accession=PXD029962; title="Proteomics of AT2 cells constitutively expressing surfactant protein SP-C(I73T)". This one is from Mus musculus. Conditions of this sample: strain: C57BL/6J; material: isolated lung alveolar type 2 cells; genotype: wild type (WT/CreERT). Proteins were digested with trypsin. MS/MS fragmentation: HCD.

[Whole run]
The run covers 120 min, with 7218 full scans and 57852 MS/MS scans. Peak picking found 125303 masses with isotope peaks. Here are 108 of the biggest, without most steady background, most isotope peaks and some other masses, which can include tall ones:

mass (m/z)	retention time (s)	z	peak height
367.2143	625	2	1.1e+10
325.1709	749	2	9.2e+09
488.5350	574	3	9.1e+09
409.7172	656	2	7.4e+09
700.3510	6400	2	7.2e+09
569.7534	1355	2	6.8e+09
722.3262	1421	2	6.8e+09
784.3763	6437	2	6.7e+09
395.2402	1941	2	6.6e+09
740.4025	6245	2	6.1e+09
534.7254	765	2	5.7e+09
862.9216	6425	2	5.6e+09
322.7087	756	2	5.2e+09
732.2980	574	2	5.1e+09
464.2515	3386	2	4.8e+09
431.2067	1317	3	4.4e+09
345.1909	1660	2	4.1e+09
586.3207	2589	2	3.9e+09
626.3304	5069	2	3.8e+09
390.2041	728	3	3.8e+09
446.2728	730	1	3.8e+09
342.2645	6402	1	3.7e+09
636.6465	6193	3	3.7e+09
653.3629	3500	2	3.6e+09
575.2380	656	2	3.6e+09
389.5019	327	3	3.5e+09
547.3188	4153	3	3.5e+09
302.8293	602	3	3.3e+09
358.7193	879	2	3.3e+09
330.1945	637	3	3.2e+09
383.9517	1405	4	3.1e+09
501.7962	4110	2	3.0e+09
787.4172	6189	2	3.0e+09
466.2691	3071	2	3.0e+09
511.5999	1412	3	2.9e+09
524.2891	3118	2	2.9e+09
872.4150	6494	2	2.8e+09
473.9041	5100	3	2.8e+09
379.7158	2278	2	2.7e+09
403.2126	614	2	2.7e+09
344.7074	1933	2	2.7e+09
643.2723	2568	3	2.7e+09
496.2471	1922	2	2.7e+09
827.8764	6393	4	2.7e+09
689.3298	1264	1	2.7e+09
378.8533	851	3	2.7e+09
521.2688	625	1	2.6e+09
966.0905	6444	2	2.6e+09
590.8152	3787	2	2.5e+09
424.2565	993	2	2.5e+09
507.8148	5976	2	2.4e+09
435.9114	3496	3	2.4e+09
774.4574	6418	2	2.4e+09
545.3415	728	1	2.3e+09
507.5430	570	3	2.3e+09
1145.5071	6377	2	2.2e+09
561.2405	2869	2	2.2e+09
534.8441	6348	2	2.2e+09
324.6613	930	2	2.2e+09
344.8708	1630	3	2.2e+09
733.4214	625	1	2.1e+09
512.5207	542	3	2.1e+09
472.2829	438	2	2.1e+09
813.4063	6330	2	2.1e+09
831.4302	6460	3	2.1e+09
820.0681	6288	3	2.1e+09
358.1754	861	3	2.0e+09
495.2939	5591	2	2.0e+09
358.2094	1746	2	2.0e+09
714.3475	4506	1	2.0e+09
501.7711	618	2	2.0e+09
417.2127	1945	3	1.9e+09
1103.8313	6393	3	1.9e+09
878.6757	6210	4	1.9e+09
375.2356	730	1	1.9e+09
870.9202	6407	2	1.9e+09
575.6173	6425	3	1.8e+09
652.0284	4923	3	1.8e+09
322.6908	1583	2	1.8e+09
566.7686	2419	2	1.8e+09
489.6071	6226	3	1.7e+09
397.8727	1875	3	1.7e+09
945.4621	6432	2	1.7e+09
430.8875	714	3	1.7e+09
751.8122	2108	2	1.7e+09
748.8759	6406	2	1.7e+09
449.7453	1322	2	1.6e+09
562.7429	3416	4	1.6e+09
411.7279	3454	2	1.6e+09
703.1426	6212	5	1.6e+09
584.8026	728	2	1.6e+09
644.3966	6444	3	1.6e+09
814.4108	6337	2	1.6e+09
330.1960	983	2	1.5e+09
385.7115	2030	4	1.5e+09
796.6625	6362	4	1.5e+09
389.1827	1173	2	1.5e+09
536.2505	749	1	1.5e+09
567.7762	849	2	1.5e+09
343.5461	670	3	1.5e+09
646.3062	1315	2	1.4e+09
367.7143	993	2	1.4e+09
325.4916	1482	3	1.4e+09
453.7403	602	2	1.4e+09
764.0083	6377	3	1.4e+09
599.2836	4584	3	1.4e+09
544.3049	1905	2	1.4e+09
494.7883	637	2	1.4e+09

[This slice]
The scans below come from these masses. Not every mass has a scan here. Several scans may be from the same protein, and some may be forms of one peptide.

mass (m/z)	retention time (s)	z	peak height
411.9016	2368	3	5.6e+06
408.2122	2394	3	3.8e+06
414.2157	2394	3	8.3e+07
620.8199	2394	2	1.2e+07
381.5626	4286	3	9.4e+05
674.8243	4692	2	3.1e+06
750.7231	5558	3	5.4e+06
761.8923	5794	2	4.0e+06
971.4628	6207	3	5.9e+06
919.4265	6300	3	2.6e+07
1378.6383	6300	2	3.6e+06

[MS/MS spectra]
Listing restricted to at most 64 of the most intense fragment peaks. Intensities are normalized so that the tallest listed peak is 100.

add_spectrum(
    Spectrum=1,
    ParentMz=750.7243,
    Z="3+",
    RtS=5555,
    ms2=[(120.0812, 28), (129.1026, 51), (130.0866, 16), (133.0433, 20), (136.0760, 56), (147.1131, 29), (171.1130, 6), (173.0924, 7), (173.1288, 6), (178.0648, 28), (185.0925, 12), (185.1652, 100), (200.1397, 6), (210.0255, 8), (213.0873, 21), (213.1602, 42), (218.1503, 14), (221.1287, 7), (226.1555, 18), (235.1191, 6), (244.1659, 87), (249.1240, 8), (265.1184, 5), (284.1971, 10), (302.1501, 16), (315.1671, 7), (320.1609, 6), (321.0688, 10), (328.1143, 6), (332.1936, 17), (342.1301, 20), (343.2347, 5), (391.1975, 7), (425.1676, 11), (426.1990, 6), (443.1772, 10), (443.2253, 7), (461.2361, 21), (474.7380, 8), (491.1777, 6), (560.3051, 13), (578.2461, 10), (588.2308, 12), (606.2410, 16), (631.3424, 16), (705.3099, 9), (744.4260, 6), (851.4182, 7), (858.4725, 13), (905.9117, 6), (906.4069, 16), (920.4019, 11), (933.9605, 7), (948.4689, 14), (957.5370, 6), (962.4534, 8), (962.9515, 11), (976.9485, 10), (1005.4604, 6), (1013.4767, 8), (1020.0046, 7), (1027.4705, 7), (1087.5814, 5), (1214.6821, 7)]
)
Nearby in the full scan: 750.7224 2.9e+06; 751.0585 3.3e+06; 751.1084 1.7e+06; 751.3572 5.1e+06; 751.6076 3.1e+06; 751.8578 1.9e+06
Annotated peaks: {"y1 +K": 147.1131, "y2 +A": 218.1503, "y3 +N": 332.1936, "y4 +E": 461.2361, "y5 +V": 560.3051, "y6 +A": 631.3424, "y7 +L": 744.4260, "y8 +N": 858.4725, "y9 +V": 957.5370, "y11 +KE": 1214.6821, "b2 +VI": 213.1602, "b3 +A": 284.1971, "y1-H2O": 129.1026, "y1-NH3": 130.0866, "y2-H2O": 200.1397, "y3-NH3": 315.1671, "y4-H2O": 443.2253, "y16-NH3++": 851.4182, "a2": 185.1652, "internal-ATF-H2O": 302.1501, "internal-ATF": 320.1609, "internal-ATFA": 391.1975, "immonium F": 120.0812, "immonium C(cam)": 133.0433}
What it could be:
- VIATFAC[Carbamidomethyl]SGEKEVNLAVENAK: 99%
From: 4-trimethylaminobutyraldehyde dehydrogenase (Aldh9a1, Q9JLJ2)

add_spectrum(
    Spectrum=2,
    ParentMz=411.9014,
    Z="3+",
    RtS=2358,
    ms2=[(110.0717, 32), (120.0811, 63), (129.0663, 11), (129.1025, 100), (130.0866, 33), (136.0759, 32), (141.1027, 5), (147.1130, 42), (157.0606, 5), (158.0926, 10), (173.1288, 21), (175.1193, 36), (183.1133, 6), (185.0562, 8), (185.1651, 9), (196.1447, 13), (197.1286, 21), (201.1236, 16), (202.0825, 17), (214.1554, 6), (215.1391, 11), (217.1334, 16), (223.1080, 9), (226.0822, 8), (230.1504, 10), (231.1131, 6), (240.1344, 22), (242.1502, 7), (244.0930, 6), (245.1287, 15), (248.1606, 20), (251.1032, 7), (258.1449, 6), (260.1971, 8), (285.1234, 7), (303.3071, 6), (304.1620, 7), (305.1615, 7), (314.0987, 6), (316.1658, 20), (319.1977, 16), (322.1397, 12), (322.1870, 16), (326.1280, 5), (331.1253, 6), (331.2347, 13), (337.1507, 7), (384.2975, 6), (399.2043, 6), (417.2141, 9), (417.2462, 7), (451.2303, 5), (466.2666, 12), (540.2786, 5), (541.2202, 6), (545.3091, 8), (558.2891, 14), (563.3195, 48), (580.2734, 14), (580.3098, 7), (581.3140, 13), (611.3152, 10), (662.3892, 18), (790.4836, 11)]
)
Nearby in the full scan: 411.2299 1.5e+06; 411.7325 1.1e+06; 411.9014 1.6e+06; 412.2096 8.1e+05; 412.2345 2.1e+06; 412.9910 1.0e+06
Annotated peaks: {"y1 +K": 147.1130, "y2 +T": 248.1606, "y3 +A": 319.1977, "y4 +F": 466.2666, "y5 +P": 563.3195, "y6 +V": 662.3892, "y7 +K": 790.4836, "b2 +LS": 201.1236, "y1-H2O": 129.1025, "y1-NH3": 130.0866, "y2-H2O": 230.1504, "y5-H2O": 545.3091, "b2-H2O": 183.1133, "a2": 173.1288, "internal-PFA": 316.1658, "internal-SNE": 331.1253, "internal-PFAT": 417.2141, "immonium F": 120.0811}
What it could be:
- LSNEKVPFATK: 99%
From: Chitinase-3-like protein 1 (Chi3l1, Q61362)

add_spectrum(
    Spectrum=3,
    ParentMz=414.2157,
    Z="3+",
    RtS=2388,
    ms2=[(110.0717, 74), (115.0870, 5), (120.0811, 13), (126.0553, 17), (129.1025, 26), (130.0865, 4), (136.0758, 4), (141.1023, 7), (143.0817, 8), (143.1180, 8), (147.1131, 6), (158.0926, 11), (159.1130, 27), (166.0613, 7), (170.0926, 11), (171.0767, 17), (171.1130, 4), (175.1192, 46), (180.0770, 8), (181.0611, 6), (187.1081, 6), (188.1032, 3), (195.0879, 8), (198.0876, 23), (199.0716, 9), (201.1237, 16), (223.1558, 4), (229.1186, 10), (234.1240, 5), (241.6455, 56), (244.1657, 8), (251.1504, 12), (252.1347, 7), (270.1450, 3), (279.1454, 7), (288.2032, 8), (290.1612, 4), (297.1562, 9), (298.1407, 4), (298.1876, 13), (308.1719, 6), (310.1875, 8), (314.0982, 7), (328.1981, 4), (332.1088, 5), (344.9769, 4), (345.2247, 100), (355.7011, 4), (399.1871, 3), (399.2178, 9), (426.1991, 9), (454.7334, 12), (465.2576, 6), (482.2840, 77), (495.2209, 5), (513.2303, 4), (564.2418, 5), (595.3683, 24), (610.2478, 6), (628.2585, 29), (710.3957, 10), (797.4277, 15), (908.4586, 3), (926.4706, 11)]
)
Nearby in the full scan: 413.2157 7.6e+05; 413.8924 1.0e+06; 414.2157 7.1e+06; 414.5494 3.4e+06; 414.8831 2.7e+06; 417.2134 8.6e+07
Annotated peaks: {"y1 +R": 175.1192, "y2 +L": 288.2032, "y3 +G": 345.2247, "y4 +H": 482.2840, "y4++": 241.6455, "y5 +I": 595.3683, "y5++": 298.1876, "y6 +D": 710.3957, "y6++": 355.7011, "y7 +S": 797.4277, "y7++": 399.2178, "y8 +E": 926.4706, "y1-NH3": 158.0926, "y3-NH3": 328.1981, "y4-NH3": 465.2576, "y8-H2O": 908.4586, "y8-H2O++": 454.7334, "b2-H2O": 198.0876, "b2-NH3": 199.0716, "b3-H2O": 297.1562, "b3-NH3": 298.1407, "b4-H2O": 426.1991, "b5-H2O": 513.2303, "b6-H2O": 628.2585, "a2": 188.1032, "internal-GL-CO": 143.1180, "internal-SV-CO": 159.1130, "internal-GL": 171.1130, "internal-SV": 187.1081, "internal-HG": 195.0879, "internal-VE-CO": 201.1237, "internal-IH-CO": 223.1558, "internal-VE": 229.1186, "internal-IH": 251.1504, "internal-IHG": 308.1719, "internal-ESD-H2O": 314.0982, "internal-ESD": 332.1088, "immonium H": 110.0717}
What it could be:
- QSVESDIHGLR: 99%
From: Keratin, type I cytoskeletal 18 (Krt18, P05784) (or a close relative)

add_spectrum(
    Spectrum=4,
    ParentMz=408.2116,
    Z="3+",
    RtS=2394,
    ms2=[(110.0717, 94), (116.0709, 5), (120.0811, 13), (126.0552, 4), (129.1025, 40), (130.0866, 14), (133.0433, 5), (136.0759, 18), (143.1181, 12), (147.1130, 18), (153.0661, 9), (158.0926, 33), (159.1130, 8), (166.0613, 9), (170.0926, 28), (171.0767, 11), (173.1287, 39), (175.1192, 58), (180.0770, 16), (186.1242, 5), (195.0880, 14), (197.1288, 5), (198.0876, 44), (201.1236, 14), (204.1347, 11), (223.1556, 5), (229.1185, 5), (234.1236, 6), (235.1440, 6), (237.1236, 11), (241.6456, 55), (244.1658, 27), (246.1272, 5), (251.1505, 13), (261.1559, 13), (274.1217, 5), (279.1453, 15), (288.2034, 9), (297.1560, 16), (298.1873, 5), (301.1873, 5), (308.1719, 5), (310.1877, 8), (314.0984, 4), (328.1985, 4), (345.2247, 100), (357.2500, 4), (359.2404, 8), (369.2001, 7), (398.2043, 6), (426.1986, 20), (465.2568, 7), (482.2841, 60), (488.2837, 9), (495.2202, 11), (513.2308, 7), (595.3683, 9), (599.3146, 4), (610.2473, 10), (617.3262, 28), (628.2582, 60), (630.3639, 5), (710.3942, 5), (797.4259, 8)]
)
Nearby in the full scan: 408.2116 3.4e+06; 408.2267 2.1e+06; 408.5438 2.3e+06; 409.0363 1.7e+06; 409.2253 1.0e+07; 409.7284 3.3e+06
Compared with scan 3, the neutral mass is about 18.01 Da lighter. Shared peaks include that scan's y2, y3, y4, y4++, y5, y5++, y6 and y7.
Annotated peaks: {"y1 +R": 175.1192, "y2 +L": 288.2034, "y3 +G": 345.2247, "y4 +H": 482.2841, "y4++": 241.6456, "y5 +I": 595.3683, "y5++": 298.1873, "y6 +D": 710.3942, "y7 +S": 797.4259, "b2 +QS[Dehydrated]": 198.0876, "b3 +V": 297.1560, "b4 +E": 426.1986, "b5 +S": 513.2308, "b6 +D": 628.2582, "y1-NH3": 158.0926, "y3-NH3": 328.1985, "y4-NH3": 465.2568, "b2-H2O": 180.0770, "b3-H2O": 279.1453, "b5-H2O": 495.2202, "b6-H2O": 610.2473, "a2": 170.0926, "a4": 398.2043, "internal-HG": 195.0880, "internal-VE-CO": 201.1236, "internal-IH-CO": 223.1556, "internal-VE": 229.1185, "internal-IH": 251.1505, "internal-IHG": 308.1719, "immonium H": 110.0717}
What it could be:
- QS[Dehydrated]VESDIHGLR: 85%
From: Keratin, type I cytoskeletal 18 (Krt18, P05784) (or a close relative)

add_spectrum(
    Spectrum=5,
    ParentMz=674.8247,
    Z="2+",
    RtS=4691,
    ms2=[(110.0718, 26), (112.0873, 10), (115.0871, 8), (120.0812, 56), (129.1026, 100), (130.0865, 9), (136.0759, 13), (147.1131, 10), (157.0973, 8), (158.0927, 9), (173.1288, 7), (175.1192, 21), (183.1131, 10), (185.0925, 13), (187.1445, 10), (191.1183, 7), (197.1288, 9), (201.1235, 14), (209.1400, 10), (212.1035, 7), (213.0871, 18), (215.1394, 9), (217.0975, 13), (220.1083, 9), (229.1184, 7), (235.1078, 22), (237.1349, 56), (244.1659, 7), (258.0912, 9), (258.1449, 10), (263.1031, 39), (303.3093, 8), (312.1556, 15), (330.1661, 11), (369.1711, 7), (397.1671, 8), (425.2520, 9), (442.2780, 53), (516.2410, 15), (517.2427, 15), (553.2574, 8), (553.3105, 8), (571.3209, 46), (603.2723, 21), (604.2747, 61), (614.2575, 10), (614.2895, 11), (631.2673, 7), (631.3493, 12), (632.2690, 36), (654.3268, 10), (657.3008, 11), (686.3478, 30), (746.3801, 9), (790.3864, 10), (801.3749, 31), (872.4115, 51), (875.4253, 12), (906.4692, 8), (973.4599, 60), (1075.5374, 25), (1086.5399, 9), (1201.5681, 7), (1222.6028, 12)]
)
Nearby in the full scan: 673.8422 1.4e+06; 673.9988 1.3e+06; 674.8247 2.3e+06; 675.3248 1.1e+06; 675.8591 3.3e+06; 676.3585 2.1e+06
Annotated peaks: {"y1 +R": 175.1192, "y4 +PLG": 442.2780, "y5 +E": 571.3209, "y6 +D": 686.3478, "y7 +D": 801.3749, "y8 +A": 872.4115, "y9 +T": 973.4599, "y10 +I": 1086.5399, "y11 +D": 1201.5681, "b2 +FD": 263.1031, "y1-NH3": 158.0927, "y4-NH3": 425.2520, "y5-H2O": 553.3105, "a2": 235.1078, "internal-DIT-H2O": 312.1556, "internal-DIT": 330.1661, "immonium R-NH3": 112.0873, "immonium F": 120.0812}
What it could be:
- FDITADDEPLGR: 99%
From: Peptidyl-prolyl cis-trans isomerase A (Ppia, P17742)

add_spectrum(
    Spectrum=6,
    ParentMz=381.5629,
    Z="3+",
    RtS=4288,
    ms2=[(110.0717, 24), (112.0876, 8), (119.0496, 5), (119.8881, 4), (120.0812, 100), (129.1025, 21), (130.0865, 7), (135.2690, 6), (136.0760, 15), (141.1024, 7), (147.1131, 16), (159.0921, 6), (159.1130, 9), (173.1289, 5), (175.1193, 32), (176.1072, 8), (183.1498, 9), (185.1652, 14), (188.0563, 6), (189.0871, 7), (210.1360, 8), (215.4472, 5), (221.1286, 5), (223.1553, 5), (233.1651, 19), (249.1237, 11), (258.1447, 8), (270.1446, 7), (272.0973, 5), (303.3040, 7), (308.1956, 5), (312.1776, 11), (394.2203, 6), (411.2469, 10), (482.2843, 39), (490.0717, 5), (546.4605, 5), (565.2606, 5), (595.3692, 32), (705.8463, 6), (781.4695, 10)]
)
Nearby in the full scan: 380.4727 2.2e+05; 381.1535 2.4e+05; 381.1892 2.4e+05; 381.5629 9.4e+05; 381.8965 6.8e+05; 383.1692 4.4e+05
Annotated peaks: {"y1 +R": 175.1193, "y2 +H": 312.1776, "y3 +V": 411.2469, "y4 +A": 482.2843, "y5 +I": 595.3692, "y7 +SV": 781.4695, "y3-NH3": 394.2203, "a2": 233.1651, "internal-TS": 189.0871, "internal-FT-CO": 221.1286, "internal-FT": 249.1237, "immonium H": 110.0717, "immonium R-NH3": 112.0876, "immonium F": 120.0812}
What it could be:
- LFTSVIAVHR: 99%
From: BBSome complex member BBS5 (Bbs5, Q9CZQ9)

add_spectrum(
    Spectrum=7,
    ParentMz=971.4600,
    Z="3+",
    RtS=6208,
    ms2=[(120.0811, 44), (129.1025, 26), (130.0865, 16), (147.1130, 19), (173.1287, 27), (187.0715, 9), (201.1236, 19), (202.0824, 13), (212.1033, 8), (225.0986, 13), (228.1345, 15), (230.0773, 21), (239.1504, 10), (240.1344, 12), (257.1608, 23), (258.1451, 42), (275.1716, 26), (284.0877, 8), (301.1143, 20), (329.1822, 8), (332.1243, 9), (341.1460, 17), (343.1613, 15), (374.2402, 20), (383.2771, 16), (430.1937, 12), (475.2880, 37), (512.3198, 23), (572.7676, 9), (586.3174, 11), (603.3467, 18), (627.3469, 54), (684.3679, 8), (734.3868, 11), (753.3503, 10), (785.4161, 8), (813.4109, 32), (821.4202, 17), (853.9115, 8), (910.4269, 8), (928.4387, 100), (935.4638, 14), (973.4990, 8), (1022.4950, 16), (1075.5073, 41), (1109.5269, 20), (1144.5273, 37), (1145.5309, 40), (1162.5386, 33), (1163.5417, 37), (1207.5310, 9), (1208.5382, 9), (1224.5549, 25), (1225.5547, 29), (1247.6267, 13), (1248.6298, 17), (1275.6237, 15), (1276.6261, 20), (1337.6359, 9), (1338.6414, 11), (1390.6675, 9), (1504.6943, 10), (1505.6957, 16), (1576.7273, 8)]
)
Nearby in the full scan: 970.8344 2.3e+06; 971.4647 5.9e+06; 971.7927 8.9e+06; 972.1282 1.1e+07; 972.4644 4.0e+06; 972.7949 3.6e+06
Annotated peaks: {"y1 +K": 147.1130, "y2 +Q": 275.1716, "y3 +V": 374.2402, "y4 +T": 475.2880, "y5 +Q": 603.3467, "y6 +M": 734.3868, "y7 +S": 821.4202, "y8 +N": 935.4638, "y9 +S": 1022.4950, "y10 +S": 1109.5269, "y11 +D": 1224.5549, "y12 +L": 1337.6359, "b3 +RLL": 383.2771, "b4 +E": 512.3198, "b5 +D": 627.3469, "b6 +G": 684.3679, "b7 +E": 813.4109, "b8 +D": 928.4387, "b9 +F": 1075.5073, "b10 +S": 1162.5386, "b11 +L": 1275.6237, "b13 +ND": 1504.6943, "y1-H2O": 129.1025, "y1-NH3": 130.0865, "y2-H2O": 257.1608, "y2-NH3": 258.1451, "y5-NH3": 586.3174, "y11-NH3": 1207.5310, "y13-H2O": 1390.6675, "y14-H2O": 1505.6957, "y14-H2O++": 753.3503, "b8-H2O": 910.4269, "b10-H2O": 1144.5273, "b10-H2O++": 572.7676, "a7": 785.4161, "a11": 1247.6267, "internal-SL-CO": 173.1287, "internal-GE": 187.0715, "internal-SL": 201.1236, "internal-SN": 202.0824, "internal-LN": 228.1345, "internal-ND": 230.0773, "internal-NDA": 301.1143, "internal-QTV": 329.1822, "internal-LND": 343.1613, "internal-SLND": 430.1937, "immonium F": 120.0811, "b10-H2O isotope": 1145.5309, "b10 isotope": 1163.5417, "y11-NH3 isotope": 1208.5382, "y11 isotope": 1225.5547, "a11 isotope": 1248.6298, "b11 isotope": 1276.6261, "y12 isotope": 1338.6414}
What it could be:
- RLLEDGEDFSLNDALDSSNSMQTVQK: 99%
From: Keratin, type I cytoskeletal 18 (Krt18, P05784) (or a close relative)

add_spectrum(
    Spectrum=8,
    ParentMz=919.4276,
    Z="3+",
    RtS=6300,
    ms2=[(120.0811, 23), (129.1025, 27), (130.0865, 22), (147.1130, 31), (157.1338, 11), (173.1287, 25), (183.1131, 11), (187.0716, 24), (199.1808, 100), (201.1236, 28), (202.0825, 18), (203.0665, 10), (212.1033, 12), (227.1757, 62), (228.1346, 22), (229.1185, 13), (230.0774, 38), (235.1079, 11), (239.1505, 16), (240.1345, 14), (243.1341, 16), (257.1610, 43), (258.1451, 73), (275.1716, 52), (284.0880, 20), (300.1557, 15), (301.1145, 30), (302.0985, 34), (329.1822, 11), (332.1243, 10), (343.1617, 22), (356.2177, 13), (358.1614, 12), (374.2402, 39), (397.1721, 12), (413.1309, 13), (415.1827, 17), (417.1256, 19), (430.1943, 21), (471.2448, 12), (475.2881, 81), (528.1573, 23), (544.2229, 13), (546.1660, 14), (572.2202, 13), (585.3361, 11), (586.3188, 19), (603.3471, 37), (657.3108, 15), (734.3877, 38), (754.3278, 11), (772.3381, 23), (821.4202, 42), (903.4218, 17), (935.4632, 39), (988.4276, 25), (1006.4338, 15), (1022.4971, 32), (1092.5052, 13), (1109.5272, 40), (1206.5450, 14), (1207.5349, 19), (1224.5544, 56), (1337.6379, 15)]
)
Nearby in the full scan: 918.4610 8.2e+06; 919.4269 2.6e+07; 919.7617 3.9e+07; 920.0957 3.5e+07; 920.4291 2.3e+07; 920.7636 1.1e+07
Compared with scan 7, this peptide measures about 156.10 Da lighter. Recurring here: scan 7's y5, y6, y7, y8, y9, y10, y11 and y12. Moved by the same mass: scan 7's b3 to 227.1757 (b2 here), b4 to 356.2177 (b3 here), b5 to 471.2448 (b4 here), b7 to 657.3108 (b6 here), b8 to 772.3381 (b7 here).
Annotated peaks: {"y1 +K": 147.1130, "y2 +Q": 275.1716, "y3 +V": 374.2402, "y4 +T": 475.2881, "y5 +Q": 603.3471, "y6 +M": 734.3877, "y7 +S": 821.4202, "y8 +N": 935.4632, "y9 +S": 1022.4971, "y10 +S": 1109.5272, "y11 +D": 1224.5544, "y12 +L": 1337.6379, "b2 +LL": 227.1757, "b3 +E": 356.2177, "b4 +D": 471.2448, "b6 +GE": 657.3108, "b7 +D": 772.3381, "b9 +FS": 1006.4338, "y1-H2O": 129.1025, "y1-NH3": 130.0865, "y2-H2O": 257.1610, "y2-NH3": 258.1451, "y5-H2O": 585.3361, "y5-NH3": 586.3188, "y10-NH3": 1092.5052, "y11-H2O": 1206.5450, "y11-NH3": 1207.5349, "b7-H2O": 754.3278, "b9-H2O": 988.4276, "a2": 199.1808, "internal-SL-CO": 173.1287, "internal-SL-H2O": 183.1131, "internal-GE": 187.0716, "internal-SL": 201.1236, "internal-SN": 202.0825, "internal-DS": 203.0665, "internal-LN": 228.1346, "internal-LD": 229.1185, "internal-ND": 230.0774, "internal-FS": 235.1079, "internal-LE": 243.1341, "internal-EDG-H2O": 284.0880, "internal-DAL": 300.1557, "internal-NDA": 301.1145, "internal-EDG": 302.0985, "internal-QTV": 329.1822, "internal-LND": 343.1617, "internal-LED": 358.1614, "internal-LEDG": 415.1827, "internal-DGED": 417.1256, "internal-SLND": 430.1943, "immonium F": 120.0811}
What it could be:
- LLEDGEDFSLNDALDSSNSMQTVQK: 99%
From: Keratin, type I cytoskeletal 18 (Krt18, P05784) (or a close relative)

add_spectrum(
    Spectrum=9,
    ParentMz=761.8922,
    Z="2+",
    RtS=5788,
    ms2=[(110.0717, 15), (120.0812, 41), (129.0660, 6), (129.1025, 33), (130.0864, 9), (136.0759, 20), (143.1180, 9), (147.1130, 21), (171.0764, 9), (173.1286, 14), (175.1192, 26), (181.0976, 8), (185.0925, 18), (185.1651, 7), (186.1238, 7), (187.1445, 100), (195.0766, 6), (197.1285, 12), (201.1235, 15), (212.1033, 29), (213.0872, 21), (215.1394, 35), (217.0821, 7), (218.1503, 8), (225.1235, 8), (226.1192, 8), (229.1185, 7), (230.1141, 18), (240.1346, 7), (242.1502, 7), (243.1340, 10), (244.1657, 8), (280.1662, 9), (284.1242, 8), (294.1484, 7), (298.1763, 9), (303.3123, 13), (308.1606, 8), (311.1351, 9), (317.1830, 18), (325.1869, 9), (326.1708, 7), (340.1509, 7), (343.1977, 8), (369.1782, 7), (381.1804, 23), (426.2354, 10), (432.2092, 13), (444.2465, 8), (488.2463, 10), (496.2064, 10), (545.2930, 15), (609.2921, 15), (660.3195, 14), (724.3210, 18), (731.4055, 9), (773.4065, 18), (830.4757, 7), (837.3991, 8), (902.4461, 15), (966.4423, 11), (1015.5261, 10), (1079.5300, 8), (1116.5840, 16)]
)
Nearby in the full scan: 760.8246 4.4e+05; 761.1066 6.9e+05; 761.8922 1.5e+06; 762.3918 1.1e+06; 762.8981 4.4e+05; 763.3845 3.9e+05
Annotated peaks: {"y1 +K": 147.1130, "y2 +M[Oxidation]": 294.1484, "y3 +S": 381.1804, "y4 +D": 496.2064, "y5 +L": 609.2921, "y6 +D": 724.3210, "y7 +I": 837.3991, "y8 +E": 966.4423, "y9 +L": 1079.5300, "b2 +TL": 215.1394, "b3 +Q": 343.1977, "b4 +T": 444.2465, "y1-H2O": 129.1025, "y1-NH3": 130.0864, "y3-CH4SO": 317.1830, "y4-CH4SO": 432.2092, "y5-CH4SO": 545.2930, "y6-CH4SO": 660.3195, "y7-CH4SO": 773.4065, "y8-CH4SO": 902.4461, "y9-CH4SO": 1015.5261, "y10-CH4SO": 1116.5840, "b2-H2O": 197.1285, "b3-H2O": 325.1869, "b3-NH3": 326.1708, "b4-H2O": 426.2354, "a2": 187.1445}
What it could be:
- TLQTLEIDLDSM[Oxidation]K: 99%
From: Keratin, type I cytoskeletal 18 (Krt18, P05784) (or a close relative)

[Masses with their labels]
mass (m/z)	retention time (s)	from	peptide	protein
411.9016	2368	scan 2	LSNEKVPFATK	Chi3l1
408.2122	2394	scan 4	QS[Dehydrated]VESDIHGLR	Krt18 (or a close relative)
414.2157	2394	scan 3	QSVESDIHGLR	Krt18 (or a close relative)
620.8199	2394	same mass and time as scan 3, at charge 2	QSVESDIHGLR	Krt18 (or a close relative)
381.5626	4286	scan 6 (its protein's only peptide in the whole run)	LFTSVIAVHR	Bbs5 (rests on one peptide)
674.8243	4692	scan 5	FDITADDEPLGR	Ppia
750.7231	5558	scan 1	VIATFAC[Carbamidomethyl]SGEKEVNLAVENAK	Aldh9a1
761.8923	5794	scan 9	TLQTLEIDLDSM[Oxidation]K	Krt18 (or a close relative)
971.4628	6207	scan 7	RLLEDGEDFSLNDALDSSNSMQTVQK	Krt18 (or a close relative)
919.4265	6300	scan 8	LLEDGEDFSLNDALDSSNSMQTVQK	Krt18 (or a close relative)
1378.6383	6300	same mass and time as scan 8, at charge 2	LLEDGEDFSLNDALDSSNSMQTVQK	Krt18 (or a close relative)

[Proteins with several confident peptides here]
- Scans 3, 4, 7, 8 and 9: 4 peptides of Keratin, type I cytoskeletal 18 (Krt18, P05784). These scans cover residues 169-179, 295-307 and 375-400 of its 423 residues.